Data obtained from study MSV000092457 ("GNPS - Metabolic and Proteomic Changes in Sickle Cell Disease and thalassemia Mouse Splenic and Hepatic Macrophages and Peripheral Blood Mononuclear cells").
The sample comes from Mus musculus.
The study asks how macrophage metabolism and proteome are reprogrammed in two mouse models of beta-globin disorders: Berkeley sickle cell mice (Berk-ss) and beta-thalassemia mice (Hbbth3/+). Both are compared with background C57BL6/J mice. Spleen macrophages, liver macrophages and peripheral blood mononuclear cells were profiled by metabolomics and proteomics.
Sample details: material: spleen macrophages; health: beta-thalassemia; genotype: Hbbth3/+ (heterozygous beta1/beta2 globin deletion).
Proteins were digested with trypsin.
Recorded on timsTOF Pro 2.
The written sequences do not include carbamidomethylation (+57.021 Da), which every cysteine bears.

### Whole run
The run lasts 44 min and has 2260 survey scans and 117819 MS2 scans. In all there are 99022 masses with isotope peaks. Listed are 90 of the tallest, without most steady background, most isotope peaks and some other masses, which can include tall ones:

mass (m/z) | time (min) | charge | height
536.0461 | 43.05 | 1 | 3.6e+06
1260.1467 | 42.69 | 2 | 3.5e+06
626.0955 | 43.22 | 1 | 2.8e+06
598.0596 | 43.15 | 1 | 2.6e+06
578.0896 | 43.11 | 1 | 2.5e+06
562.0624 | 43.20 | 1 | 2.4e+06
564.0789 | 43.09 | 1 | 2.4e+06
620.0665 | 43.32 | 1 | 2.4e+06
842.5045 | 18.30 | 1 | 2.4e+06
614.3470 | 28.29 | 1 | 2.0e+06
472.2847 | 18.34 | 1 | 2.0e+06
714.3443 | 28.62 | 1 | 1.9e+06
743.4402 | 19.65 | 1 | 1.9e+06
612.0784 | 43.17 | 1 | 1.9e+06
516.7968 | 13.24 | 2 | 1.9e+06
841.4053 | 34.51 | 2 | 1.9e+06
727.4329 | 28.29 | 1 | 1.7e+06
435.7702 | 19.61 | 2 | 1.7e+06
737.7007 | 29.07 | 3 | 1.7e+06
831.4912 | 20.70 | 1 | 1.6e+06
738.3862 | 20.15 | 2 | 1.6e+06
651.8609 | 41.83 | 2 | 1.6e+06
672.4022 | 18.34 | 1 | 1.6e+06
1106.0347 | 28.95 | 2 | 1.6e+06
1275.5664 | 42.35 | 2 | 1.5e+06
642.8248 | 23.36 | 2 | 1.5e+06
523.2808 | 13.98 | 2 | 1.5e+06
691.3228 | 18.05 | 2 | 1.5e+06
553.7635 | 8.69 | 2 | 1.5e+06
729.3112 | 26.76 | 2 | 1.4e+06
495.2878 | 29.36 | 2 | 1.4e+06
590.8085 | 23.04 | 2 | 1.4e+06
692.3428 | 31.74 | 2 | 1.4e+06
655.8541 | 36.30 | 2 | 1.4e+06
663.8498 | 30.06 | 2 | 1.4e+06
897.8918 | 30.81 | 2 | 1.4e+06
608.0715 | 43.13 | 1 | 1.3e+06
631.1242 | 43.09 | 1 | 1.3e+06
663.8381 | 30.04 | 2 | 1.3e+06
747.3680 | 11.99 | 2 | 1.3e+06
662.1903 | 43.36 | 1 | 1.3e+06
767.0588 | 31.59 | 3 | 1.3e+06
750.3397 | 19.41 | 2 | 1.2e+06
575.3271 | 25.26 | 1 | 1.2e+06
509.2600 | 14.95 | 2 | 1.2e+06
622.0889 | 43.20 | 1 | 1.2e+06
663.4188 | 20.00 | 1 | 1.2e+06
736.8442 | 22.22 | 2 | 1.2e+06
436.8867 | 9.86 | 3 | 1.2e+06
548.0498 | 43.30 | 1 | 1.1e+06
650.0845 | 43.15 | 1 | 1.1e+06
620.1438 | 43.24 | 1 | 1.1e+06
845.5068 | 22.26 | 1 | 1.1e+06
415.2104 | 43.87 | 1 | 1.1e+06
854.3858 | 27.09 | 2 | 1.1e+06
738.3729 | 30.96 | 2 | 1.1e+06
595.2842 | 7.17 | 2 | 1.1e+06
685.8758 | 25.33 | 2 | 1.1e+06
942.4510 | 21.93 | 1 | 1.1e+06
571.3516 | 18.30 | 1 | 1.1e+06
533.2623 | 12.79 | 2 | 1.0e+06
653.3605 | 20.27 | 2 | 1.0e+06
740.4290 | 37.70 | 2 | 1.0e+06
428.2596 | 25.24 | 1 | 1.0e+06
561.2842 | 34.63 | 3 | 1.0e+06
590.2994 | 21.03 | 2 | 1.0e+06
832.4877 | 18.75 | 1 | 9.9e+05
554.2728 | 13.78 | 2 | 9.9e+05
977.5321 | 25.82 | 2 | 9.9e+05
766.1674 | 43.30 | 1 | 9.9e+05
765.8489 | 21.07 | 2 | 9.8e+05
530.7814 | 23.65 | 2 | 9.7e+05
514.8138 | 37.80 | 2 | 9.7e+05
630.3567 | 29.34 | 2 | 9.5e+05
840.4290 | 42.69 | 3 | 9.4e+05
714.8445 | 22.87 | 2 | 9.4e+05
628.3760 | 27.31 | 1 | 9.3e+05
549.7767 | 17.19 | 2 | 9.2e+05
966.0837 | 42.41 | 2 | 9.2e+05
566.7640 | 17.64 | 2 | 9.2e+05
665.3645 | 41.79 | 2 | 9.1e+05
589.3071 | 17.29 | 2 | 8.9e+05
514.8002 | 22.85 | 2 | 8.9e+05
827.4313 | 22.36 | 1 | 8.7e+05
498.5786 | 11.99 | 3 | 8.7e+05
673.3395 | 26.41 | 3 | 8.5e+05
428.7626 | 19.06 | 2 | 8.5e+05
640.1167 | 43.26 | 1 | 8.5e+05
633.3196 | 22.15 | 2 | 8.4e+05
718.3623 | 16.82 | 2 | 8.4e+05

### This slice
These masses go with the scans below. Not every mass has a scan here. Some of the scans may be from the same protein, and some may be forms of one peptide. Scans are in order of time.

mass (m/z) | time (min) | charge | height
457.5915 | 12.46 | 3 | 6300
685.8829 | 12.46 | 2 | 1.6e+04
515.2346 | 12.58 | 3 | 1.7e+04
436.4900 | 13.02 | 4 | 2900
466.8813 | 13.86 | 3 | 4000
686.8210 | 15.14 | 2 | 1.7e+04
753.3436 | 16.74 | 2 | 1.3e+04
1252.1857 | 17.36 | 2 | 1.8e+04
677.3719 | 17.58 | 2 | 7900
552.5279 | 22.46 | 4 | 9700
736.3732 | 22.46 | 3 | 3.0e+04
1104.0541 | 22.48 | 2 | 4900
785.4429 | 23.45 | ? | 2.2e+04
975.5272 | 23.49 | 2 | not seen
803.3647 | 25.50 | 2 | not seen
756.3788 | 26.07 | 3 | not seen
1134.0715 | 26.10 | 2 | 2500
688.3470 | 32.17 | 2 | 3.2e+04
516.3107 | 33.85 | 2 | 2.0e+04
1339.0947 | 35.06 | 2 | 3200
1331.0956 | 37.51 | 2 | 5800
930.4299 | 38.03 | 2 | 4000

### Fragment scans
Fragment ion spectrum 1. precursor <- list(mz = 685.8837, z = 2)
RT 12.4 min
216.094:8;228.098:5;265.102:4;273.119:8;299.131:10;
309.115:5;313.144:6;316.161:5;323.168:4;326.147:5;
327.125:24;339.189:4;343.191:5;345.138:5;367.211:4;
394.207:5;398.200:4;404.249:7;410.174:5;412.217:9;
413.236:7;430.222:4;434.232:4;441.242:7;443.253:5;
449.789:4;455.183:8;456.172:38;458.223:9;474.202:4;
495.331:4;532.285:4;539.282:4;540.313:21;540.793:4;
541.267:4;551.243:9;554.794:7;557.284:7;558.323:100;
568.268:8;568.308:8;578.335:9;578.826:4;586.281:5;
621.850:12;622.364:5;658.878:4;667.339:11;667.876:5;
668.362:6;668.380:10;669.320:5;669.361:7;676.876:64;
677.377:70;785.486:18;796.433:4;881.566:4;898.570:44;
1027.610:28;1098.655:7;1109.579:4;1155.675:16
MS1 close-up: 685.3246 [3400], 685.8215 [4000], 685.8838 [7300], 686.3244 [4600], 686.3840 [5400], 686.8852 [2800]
Assignments:
mz,ion
216.094,b2
273.119,b3
326.147,b4-H2O
327.125,b4-NH3
345.138,internal-SGAE
404.249,y4
412.217,internal-PGASV
413.236,internal-AELV
449.789,y9(2+)
455.183,b5-H2O
456.172,b5-NH3
540.313,y6-H2O
558.323,y6
568.268,b6-H2O
578.335,y12(2+)
586.281,b6
621.850,y13(2+)
667.339,b7-H2O
676.876,p-H2O(2+)
677.377,p-NH3(2+)
785.486,y8
898.570,y9
1027.610,y10
1098.655,y11
1155.675,y12
Sequence: QSGAELVKPGASVK
Confidence: very strong

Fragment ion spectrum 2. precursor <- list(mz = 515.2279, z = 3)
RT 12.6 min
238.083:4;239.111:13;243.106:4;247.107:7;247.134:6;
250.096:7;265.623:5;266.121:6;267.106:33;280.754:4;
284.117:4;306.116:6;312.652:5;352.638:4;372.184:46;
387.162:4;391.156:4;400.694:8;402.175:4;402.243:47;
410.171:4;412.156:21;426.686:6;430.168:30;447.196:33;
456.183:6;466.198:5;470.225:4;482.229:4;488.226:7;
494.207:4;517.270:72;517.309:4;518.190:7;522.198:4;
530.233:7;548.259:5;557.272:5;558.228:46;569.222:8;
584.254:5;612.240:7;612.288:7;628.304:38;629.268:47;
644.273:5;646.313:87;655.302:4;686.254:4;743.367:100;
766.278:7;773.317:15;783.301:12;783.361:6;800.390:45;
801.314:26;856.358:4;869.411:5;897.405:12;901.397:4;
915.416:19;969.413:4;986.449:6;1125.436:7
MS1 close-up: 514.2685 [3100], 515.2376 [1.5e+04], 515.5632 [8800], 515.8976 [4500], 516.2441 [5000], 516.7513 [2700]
Assignments:
mz,ion
400.694,y8(2+)
629.268,b6
783.361,y8-NH3
800.390,y8
897.405,y9-H2O
915.416,y9
Sequence: DDLPSTDDSGSGLHK
Confidence: weak

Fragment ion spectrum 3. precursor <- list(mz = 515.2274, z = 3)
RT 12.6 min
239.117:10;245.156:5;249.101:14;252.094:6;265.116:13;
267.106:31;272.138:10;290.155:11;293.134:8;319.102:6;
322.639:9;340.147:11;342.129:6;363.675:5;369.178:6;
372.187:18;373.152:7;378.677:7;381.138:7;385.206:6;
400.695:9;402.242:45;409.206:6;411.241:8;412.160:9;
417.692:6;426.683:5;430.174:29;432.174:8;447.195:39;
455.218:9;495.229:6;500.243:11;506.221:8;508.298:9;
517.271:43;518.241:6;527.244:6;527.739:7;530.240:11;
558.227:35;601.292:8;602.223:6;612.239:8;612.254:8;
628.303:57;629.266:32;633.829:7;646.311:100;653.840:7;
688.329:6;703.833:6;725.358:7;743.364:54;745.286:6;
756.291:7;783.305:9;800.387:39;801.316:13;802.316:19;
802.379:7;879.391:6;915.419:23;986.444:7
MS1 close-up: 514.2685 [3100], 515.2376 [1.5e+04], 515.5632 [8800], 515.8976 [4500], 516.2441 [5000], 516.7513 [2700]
Assignments:
mz,ion
400.695,y8(2+)
629.266,b6
800.387,y8
915.419,y9
Sequence: DDLPSTDDSGSGLHK
Confidence: weak

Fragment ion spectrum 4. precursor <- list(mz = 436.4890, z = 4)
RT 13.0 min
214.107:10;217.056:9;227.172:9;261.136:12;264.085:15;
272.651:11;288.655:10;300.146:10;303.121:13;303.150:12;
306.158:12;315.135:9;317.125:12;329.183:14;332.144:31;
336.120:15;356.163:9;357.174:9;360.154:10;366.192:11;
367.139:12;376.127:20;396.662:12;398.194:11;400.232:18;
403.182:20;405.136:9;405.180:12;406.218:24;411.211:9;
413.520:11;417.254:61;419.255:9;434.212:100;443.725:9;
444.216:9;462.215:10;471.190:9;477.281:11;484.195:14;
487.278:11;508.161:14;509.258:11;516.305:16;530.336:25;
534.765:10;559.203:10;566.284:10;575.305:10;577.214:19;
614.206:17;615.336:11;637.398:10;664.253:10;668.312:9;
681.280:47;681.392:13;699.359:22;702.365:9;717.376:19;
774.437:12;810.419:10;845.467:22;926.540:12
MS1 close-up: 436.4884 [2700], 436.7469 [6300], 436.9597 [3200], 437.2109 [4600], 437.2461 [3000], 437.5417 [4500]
Assignments:
mz,ion
699.359,y6-H2O
702.365,b7
717.376,y6
845.467,y7
926.540,y8-H2O
Sequence: SAGHHLVPVKENLVDK
Confidence: weak

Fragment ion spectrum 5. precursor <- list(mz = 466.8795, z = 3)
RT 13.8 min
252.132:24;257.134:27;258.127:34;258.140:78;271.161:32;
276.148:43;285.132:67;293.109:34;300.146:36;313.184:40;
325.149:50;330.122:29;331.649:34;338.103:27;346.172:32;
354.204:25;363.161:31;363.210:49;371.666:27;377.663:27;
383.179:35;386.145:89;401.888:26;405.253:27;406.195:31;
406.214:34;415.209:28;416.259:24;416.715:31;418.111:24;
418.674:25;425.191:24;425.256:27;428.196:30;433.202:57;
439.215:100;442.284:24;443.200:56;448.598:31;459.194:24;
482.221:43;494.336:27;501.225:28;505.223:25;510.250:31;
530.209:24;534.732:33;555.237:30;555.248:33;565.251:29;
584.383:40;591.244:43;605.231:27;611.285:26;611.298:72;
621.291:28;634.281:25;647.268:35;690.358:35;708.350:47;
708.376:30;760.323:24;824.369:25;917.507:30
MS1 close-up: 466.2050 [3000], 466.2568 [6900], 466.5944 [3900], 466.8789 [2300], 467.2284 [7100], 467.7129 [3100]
Assignments:
mz,ion
258.140,y2-H2O
386.145,b3
433.202,internal-PTAY
439.215,y3
443.200,internal-HFGT
510.250,y4
611.298,y5
708.350,y6
Sequence: TM(ox)HFGTPTAYEK
Confidence: strong

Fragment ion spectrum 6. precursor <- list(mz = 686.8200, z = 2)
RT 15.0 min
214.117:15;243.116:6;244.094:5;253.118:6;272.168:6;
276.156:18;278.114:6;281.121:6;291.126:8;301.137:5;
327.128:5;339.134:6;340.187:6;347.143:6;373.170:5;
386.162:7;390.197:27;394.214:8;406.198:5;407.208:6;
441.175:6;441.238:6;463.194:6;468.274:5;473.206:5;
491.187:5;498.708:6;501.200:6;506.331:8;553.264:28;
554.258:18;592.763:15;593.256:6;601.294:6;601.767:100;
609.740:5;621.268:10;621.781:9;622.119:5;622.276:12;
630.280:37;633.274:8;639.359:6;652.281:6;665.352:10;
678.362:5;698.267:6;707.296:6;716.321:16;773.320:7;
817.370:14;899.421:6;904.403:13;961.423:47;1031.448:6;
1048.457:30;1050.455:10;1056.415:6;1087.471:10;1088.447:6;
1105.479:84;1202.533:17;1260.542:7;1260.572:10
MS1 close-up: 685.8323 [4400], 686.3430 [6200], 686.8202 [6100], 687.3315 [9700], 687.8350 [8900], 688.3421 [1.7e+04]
Assignments:
mz,ion
244.094,internal-NE
276.156,y2
278.114,internal-YN
373.170,y3-NH3
390.197,y3
441.175,internal-YYN
553.264,y4
592.763,y11-H2O(2+)
593.256,y11-NH3(2+)
601.767,y11(2+)
621.268,y12-H2O(2+)
630.280,y12(2+)
716.321,y5
817.370,y6
904.403,y7
961.423,y8
1048.457,y9
1087.471,y10-H2O
1088.447,y10-NH3
1105.479,y10
1202.533,y11
Sequence: IGPGSGSTYYNEK
Confidence: very strong

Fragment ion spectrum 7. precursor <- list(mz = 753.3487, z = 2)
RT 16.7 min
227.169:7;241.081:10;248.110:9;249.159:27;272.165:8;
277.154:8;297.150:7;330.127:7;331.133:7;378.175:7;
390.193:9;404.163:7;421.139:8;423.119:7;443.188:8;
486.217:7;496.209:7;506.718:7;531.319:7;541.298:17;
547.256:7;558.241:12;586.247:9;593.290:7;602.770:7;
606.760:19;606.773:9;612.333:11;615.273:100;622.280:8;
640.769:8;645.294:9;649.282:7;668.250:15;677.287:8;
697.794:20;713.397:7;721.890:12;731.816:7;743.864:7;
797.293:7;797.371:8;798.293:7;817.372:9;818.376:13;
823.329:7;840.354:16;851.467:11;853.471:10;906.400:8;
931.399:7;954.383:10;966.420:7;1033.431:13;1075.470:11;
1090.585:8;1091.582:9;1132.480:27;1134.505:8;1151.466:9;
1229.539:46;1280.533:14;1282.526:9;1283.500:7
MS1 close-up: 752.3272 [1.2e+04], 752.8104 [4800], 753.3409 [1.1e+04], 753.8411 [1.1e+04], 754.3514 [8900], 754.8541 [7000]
Assignments:
mz,ion
249.159,a2
277.154,b2
390.193,y3
486.217,y8-NH3(2+)
558.241,y10-NH3(2+)
606.760,y11-NH3(2+)
615.273,y11(2+)
817.372,y6
931.399,y7
1075.470,y9
1132.480,y10
1229.539,y11
Sequence: IYPGSGNTYYNEK
Confidence: very strong

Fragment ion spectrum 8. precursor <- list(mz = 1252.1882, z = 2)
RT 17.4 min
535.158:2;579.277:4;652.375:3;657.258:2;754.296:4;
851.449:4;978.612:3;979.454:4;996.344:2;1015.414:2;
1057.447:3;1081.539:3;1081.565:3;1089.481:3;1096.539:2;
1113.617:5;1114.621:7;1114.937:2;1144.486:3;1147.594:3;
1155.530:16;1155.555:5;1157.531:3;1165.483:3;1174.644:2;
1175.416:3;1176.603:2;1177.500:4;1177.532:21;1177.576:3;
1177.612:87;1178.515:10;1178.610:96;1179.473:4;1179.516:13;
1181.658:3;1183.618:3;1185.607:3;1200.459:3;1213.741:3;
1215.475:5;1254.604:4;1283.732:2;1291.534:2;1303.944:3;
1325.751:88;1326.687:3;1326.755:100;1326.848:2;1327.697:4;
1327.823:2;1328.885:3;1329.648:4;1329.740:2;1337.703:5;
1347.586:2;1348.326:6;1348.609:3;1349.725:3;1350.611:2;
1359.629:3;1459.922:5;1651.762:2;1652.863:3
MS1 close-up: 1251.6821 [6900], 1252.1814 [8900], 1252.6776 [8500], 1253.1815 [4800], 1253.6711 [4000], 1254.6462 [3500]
Assignments: none made
Sequence: not identified

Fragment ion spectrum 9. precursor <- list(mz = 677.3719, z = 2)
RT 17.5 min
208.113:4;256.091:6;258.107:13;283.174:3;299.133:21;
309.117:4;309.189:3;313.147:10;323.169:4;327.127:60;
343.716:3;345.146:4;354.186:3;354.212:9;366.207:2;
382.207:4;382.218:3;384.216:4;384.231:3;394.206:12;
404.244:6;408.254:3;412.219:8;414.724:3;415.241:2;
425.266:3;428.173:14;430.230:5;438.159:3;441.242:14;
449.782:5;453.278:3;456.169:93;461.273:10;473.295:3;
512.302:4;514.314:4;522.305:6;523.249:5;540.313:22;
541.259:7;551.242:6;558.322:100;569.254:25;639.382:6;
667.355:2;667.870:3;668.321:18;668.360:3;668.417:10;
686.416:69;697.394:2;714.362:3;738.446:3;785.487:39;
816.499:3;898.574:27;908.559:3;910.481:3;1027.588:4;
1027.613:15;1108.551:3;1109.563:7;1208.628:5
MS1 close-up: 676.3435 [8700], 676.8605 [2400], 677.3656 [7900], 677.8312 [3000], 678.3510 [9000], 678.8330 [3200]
Relative to scan 1, this peptide measures about 17.02 Da lighter. Recurring here: scan 1's y4, y6, y8, y9, y9(2+) and y10. Moved by the same mass: that scan's b3 to 256.091, b6 to 569.254.
Assignments:
mz,ion
256.091,b3
258.107,internal-GAE
283.174,internal-KPG
299.133,a4
309.117,b4-H2O
313.147,internal-PGAS
327.127,b4
343.716,y7(2+)
354.212,internal-KPGA
404.244,y4
412.219,internal-PGASV
428.173,a5
438.159,b5-H2O
449.782,y9(2+)
456.169,b5
461.273,y5
514.314,y10(2+)
540.313,y6-H2O
541.259,a6
551.242,b6-H2O
558.322,y6
569.254,b6
668.321,b7
668.360,p-H2O(2+)
668.417,y7-H2O
686.416,y7
785.487,y8
898.574,y9
1027.613,y10
1108.551,b12
Sequence: (pyro)-QSGAELVKPGASVK
Confidence: very strong

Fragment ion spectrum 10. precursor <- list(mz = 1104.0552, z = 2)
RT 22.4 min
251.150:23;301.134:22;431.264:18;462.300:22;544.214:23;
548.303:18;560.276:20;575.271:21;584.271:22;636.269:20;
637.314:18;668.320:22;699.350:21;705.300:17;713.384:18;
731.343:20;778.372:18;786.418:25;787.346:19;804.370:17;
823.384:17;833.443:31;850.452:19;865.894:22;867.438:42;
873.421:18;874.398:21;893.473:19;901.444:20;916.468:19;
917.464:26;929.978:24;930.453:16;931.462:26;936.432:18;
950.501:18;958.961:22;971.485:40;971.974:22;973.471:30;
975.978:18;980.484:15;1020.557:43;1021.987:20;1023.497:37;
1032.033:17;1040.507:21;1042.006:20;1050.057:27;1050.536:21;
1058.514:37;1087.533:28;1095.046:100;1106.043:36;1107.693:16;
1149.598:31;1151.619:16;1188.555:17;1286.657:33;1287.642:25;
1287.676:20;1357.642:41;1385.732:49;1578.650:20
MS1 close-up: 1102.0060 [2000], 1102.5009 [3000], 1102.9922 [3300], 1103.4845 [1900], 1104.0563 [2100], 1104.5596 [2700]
Assignments:
mz,ion
251.150,internal-LH
462.300,y4
636.269,b6
705.300,b7-H2O
713.384,y6
786.418,y14(2+)
804.370,b8-H2O
850.452,y7
873.421,b16(2+)
971.485,b18-H2O(2+)
971.974,b18-NH3(2+)
980.484,b18(2+)
1020.557,y9
1021.987,b19-H2O(2+)
1023.497,y18-NH3(2+)
1032.033,y18(2+)
1040.507,b10-H2O
1058.514,b10
1095.046,p-H2O(2+)
1149.598,y10
1286.657,y11
1357.642,b13
1385.732,y12
Sequence: GSLFACSVVHEGLHNHLTTK
Confidence: very strong

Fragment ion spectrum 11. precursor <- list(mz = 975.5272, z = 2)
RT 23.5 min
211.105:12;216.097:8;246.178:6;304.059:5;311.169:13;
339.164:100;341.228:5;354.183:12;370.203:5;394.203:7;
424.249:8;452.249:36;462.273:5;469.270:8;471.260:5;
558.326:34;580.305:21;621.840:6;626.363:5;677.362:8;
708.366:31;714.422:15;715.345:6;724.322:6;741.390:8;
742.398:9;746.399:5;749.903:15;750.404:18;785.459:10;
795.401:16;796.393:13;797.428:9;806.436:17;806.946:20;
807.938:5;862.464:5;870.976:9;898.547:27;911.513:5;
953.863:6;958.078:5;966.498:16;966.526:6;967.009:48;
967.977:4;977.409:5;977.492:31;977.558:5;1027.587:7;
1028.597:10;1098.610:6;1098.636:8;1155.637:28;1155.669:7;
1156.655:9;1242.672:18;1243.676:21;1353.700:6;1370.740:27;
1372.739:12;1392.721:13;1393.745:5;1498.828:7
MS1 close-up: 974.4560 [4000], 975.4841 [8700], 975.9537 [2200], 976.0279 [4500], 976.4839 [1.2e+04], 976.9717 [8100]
Relative to scan 1, this peptide measures about 579.29 Da heavier. The peaks in common include scan 1's y6, y10, y11, y12 and y13(2+).
Assignments:
mz,ion
211.105,b2
216.097,internal-QS
246.178,y2
311.169,a3
339.164,b3
370.203,internal-QLQ
452.249,b4
469.270,internal-VQLQ
558.326,y6
580.305,b5
621.840,y13(2+)
677.362,y14-NH3(2+)
708.366,b6
741.390,y15-NH3(2+)
749.903,y15(2+)
750.404,y15(2+) 13C
795.401,b7
806.436,y16(2+)
911.513,y18-NH3(2+)
966.526,p-H2O(2+)
967.009,p-NH3(2+)
1027.587,y10
1098.636,y11
1155.669,y12
1242.672,y13
1243.676,y13 13C
1353.700,y14-NH3
1370.740,y14
1392.721,b13
1498.828,y15
Sequence: (pyro)-QVQLQQSGAELVKPGASVK
Confidence: very strong

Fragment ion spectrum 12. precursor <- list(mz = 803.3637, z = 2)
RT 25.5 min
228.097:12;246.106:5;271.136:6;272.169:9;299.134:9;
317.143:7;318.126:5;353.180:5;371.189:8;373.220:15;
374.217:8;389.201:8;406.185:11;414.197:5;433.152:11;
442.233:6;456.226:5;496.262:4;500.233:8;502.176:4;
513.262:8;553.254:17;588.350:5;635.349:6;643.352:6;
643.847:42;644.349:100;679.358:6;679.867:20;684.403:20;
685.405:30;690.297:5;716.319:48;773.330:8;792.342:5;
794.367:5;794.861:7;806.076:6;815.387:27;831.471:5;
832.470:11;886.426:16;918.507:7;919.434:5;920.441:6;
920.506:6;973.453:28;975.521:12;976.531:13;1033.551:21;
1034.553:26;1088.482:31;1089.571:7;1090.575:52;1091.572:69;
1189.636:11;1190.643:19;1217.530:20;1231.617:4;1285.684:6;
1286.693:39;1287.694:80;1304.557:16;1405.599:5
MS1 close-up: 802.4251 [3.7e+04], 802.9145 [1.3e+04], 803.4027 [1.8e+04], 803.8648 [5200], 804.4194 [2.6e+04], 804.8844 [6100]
Assignments:
mz,ion
371.189,b4-H2O
389.201,b4
406.185,y3
500.233,b5-H2O
553.254,y4
716.319,y5
773.330,b8-H2O
794.367,p-H2O(2+)
794.861,p-NH3(2+)
815.387,y6
886.426,y7
973.453,y8
1088.482,y9
1217.530,y10
1304.557,y11
1405.599,y12
Sequence: SLTSEDSAVYFCAR
Confidence: very strong

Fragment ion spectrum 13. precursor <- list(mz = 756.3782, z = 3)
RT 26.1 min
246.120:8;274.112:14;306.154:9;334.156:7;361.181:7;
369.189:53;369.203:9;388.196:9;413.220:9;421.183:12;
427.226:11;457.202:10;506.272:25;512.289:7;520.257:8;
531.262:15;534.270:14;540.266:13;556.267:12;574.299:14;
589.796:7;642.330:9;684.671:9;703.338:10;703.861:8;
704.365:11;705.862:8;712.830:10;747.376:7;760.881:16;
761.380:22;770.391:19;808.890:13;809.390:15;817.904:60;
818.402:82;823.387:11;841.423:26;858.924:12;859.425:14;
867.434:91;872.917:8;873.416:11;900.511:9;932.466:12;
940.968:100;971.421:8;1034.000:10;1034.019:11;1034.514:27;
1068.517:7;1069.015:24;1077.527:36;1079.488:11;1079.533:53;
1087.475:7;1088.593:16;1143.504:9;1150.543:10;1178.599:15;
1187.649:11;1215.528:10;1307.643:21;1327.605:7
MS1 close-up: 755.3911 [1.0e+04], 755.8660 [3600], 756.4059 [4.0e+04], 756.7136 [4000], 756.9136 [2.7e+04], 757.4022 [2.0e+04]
Assignments:
mz,ion
334.156,internal-WF
369.189,b3-H2O
413.220,y3
421.183,internal-SWF
427.226,internal-VNNV
457.202,internal-NNVE
506.272,a4
520.257,internal-SWFV
531.262,y9-H2O(2+)
534.270,b4
540.266,y9(2+)
589.796,y10(2+)
642.330,y5
703.861,y12(2+)
704.365,y12(2+) 13C
747.376,b6
760.881,y13(2+)
761.380,y13(2+) 13C
770.391,y6
808.890,y14-H2O(2+)
809.390,y14-NH3(2+)
817.904,y14(2+)
818.402,y14(2+) 13C
841.423,y7
858.924,y15-NH3(2+)
859.425,y15-NH3(2+) 13C
867.434,y15(2+)
932.466,y16-NH3(2+)
940.968,y16(2+)
1034.019,y17(2+)
1034.514,y17(2+) 13C
1068.517,y18-H2O(2+)
1069.015,y18-NH3(2+)
1077.527,y18(2+)
1079.533,y9
1178.599,y10
1307.643,y11
Sequence: ISWFVNNVEVHTAQTQTHR
Confidence: very strong

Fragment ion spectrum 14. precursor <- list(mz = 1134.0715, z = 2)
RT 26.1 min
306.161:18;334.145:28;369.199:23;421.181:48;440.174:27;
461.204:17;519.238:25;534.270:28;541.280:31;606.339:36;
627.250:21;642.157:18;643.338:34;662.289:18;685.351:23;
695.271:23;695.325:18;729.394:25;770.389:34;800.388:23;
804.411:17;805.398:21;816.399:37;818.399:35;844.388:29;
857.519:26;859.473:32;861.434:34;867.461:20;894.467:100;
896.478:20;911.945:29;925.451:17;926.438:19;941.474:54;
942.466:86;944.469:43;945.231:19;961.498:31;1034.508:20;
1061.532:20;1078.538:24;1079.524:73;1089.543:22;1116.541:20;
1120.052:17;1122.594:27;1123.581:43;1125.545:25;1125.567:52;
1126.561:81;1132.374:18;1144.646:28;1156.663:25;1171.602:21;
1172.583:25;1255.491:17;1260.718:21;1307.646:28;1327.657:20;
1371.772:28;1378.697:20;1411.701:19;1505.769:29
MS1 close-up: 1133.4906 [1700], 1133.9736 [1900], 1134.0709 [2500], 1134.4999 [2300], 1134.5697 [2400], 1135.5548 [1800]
The same neutral mass as scan 13, at another charge and at about the same time. The peaks in common include scan 13's b4, y6, y9 and y11.
Assignments:
mz,ion
369.199,b3-H2O
534.270,b4
541.280,y4
770.389,y6
804.411,b14-H2O(2+)
844.388,b7-NH3
861.434,b7
925.451,y8-NH3
942.466,y8
1061.532,y9-H2O
1079.524,y9
1089.543,b9
1125.567,p-NH3(2+)
1307.646,y11
Sequence: ISWFVNNVEVHTAQTQTHR
Confidence: strong

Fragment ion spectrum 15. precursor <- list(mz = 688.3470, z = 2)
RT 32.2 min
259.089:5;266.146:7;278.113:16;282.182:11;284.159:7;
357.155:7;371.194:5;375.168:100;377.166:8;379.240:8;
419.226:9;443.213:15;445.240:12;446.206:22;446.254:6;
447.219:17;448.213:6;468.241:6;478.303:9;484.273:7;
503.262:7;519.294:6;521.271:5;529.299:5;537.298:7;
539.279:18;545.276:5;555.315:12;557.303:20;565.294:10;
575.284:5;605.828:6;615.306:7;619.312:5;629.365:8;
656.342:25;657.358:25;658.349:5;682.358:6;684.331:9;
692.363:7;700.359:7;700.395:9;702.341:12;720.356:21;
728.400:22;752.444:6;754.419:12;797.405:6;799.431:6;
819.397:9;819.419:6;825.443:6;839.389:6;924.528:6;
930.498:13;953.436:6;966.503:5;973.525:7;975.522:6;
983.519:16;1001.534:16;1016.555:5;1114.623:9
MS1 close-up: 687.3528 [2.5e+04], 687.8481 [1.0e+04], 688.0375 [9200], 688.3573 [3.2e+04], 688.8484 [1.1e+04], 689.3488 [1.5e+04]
Assignments:
mz,ion
278.113,y2
282.182,internal-PLA
284.159,internal-PSV
371.194,b4
375.168,y3
445.240,internal-YPLA
446.206,y4
478.303,internal-PLAPV
529.299,a6
539.279,b6-H2O
557.303,b6
656.342,y6
657.358,internal-PSVYPL
692.363,a7
702.341,b7-H2O
720.356,b7
819.397,y7
930.498,b9
983.519,b10-H2O
1001.534,b10
Sequence: TTAPSVYPLAPVC
Confidence: very strong

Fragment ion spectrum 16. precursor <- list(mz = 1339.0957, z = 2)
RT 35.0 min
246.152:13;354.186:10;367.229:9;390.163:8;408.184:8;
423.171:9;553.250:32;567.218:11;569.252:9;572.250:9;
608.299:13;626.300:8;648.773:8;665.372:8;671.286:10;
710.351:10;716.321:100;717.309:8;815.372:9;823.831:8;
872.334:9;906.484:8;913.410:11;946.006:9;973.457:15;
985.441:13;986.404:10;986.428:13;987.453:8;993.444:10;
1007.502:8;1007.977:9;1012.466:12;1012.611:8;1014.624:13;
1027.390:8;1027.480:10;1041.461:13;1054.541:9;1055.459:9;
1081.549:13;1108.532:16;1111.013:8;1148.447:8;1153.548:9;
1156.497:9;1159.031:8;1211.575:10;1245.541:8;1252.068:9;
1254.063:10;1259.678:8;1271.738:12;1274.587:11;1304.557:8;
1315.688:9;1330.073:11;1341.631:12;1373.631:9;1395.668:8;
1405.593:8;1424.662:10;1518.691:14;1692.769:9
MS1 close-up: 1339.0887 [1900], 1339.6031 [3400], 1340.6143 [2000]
Relative to scan 12, this peptide measures about 1071.46 Da heavier. Recurring here: that scan's y4, y5, y6, y8, y11 and y12.
Assignments:
mz,ion
246.152,y2
553.250,y4
716.321,y5
815.372,y6
872.334,b8
973.457,y8
985.441,b9
1252.068,y22(2+)
1304.557,y11
1330.073,p-H2O(2+)
1373.631,b13
1405.593,y12
1518.691,y13
1692.769,y15
Sequence: SSSTAYM(ox)QLSSLTSEDSAVYFCAR
Confidence: strong

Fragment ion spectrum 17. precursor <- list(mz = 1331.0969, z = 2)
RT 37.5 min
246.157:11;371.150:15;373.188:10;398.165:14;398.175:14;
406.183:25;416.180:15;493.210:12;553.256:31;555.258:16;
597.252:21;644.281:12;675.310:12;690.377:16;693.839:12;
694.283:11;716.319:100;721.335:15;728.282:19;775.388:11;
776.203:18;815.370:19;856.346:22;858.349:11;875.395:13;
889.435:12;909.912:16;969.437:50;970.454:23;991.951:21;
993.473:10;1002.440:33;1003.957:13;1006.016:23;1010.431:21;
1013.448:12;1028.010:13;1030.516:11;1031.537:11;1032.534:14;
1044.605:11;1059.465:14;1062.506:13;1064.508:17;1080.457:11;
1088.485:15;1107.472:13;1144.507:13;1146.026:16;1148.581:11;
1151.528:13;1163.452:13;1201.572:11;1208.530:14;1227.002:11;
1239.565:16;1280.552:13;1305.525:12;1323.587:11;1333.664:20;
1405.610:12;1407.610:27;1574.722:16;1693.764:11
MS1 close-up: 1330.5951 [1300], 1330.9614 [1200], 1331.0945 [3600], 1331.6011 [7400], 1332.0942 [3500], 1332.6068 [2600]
Relative to scan 16, the neutral mass is about 16.00 Da lighter. The peaks in common include scan 16's y2, y4, y5 and y12. Moved by the same mass: scan 16's b8 to 856.346, b9 to 969.437.
Assignments:
mz,ion
246.157,y2
373.188,internal-MQL
406.183,y3
416.180,b5-H2O
553.256,y4
597.252,b6
716.319,y5
728.282,b7
856.346,b8
969.437,b9
1088.485,y9
1239.565,b12-NH3
1405.610,y12
Sequence: SSSTAYMQLSSLTSEDSAVYFCAR
Confidence: strong

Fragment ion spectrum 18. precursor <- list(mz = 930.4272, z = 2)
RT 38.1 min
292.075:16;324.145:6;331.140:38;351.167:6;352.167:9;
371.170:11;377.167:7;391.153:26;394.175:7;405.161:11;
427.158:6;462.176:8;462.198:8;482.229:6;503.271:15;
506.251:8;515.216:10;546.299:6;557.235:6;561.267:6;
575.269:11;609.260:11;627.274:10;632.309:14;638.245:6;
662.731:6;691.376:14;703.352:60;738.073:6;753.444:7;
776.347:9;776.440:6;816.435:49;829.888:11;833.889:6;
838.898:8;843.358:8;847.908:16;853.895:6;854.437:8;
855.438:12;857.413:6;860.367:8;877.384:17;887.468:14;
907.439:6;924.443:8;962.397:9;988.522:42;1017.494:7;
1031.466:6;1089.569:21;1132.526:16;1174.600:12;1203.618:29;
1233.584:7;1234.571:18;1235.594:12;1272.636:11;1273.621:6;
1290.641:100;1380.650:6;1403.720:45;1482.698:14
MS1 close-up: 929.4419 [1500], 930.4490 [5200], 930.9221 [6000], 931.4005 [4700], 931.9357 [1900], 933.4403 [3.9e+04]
Assignments:
mz,ion
462.198,b5-H2O
561.267,y4-NH3
609.260,b6-H2O
627.274,b6
691.376,y5
843.358,b8
854.437,y6
1017.494,y7
1132.526,y8
1233.584,y9
1380.650,y10
Sequence: ASGYTFTDYYINW(diox)VK
Confidence: very weak

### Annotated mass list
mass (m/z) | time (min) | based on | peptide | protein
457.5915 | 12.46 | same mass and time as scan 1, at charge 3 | QSGAELVKPGASVK | Ig-like domain-containing protein (Q9D8L4)
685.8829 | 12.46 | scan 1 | QSGAELVKPGASVK | Ig-like domain-containing protein (Q9D8L4)
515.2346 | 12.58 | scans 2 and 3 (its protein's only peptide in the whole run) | DDLPSTDDSGSGLHK (uncertain) | Zswim8, if the peptide is right (rests on one peptide)
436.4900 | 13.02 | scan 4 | SAGHHLVPVKENLVDK (only a guess) | Xpnpep1, if the peptide is right
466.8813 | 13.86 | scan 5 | TM(ox)HFGTPTAYEK | Xpnpep1
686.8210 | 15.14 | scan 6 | IGPGSGSTYYNEK | Ig-like domain-containing protein (Q9D8L4)
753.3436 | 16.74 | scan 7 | IYPGSGNTYYNEK | a variant or close relative of Ig-like domain-containing protein (Q9D8L4)
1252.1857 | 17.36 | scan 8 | unassigned | -
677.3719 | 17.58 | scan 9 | (pyro)-QSGAELVKPGASVK | Ig-like domain-containing protein (Q9D8L4)
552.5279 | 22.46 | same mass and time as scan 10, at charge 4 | GSLFACSVVHEGLHNHLTTK | Ig-like domain-containing protein (Q9D8L4)
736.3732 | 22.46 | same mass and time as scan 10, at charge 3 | GSLFACSVVHEGLHNHLTTK | Ig-like domain-containing protein (Q9D8L4)
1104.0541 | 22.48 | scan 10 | GSLFACSVVHEGLHNHLTTK | Ig-like domain-containing protein (Q9D8L4)
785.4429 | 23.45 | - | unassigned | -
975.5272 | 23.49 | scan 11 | (pyro)-QVQLQQSGAELVKPGASVK | a variant or close relative of Ig-like domain-containing protein (Q9D8L4)
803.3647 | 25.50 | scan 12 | SLTSEDSAVYFCAR | Ig-like domain-containing protein (Q9D8L4) (or a close relative)
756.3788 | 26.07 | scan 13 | ISWFVNNVEVHTAQTQTHR | Ig-like domain-containing protein (Q9D8L4) (or a close relative)
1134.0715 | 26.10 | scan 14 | ISWFVNNVEVHTAQTQTHR | Ig-like domain-containing protein (Q9D8L4) (or a close relative)
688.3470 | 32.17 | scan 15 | TTAPSVYPLAPVC | Ig-like domain-containing protein (Q9D8L4) (or a close relative)
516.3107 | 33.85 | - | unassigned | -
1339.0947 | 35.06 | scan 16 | SSSTAYM(ox)QLSSLTSEDSAVYFCAR | Ig-like domain-containing protein (Q9D8L4)
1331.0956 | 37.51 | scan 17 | SSSTAYMQLSSLTSEDSAVYFCAR | Ig-like domain-containing protein (Q9D8L4)
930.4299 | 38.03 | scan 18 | ASGYTFTDYYINW(diox)VK (only a guess) | Ig-like domain-containing protein (Q9D8L4), if the peptide is right

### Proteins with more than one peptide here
- Scans 1, 6, 7, 9, 10, 11, 12, 13, 14, 15, 16 and 17: 9 peptides of Ig-like domain-containing protein (Q9D8L4) or of its close relatives. Scan 18 may belong here too.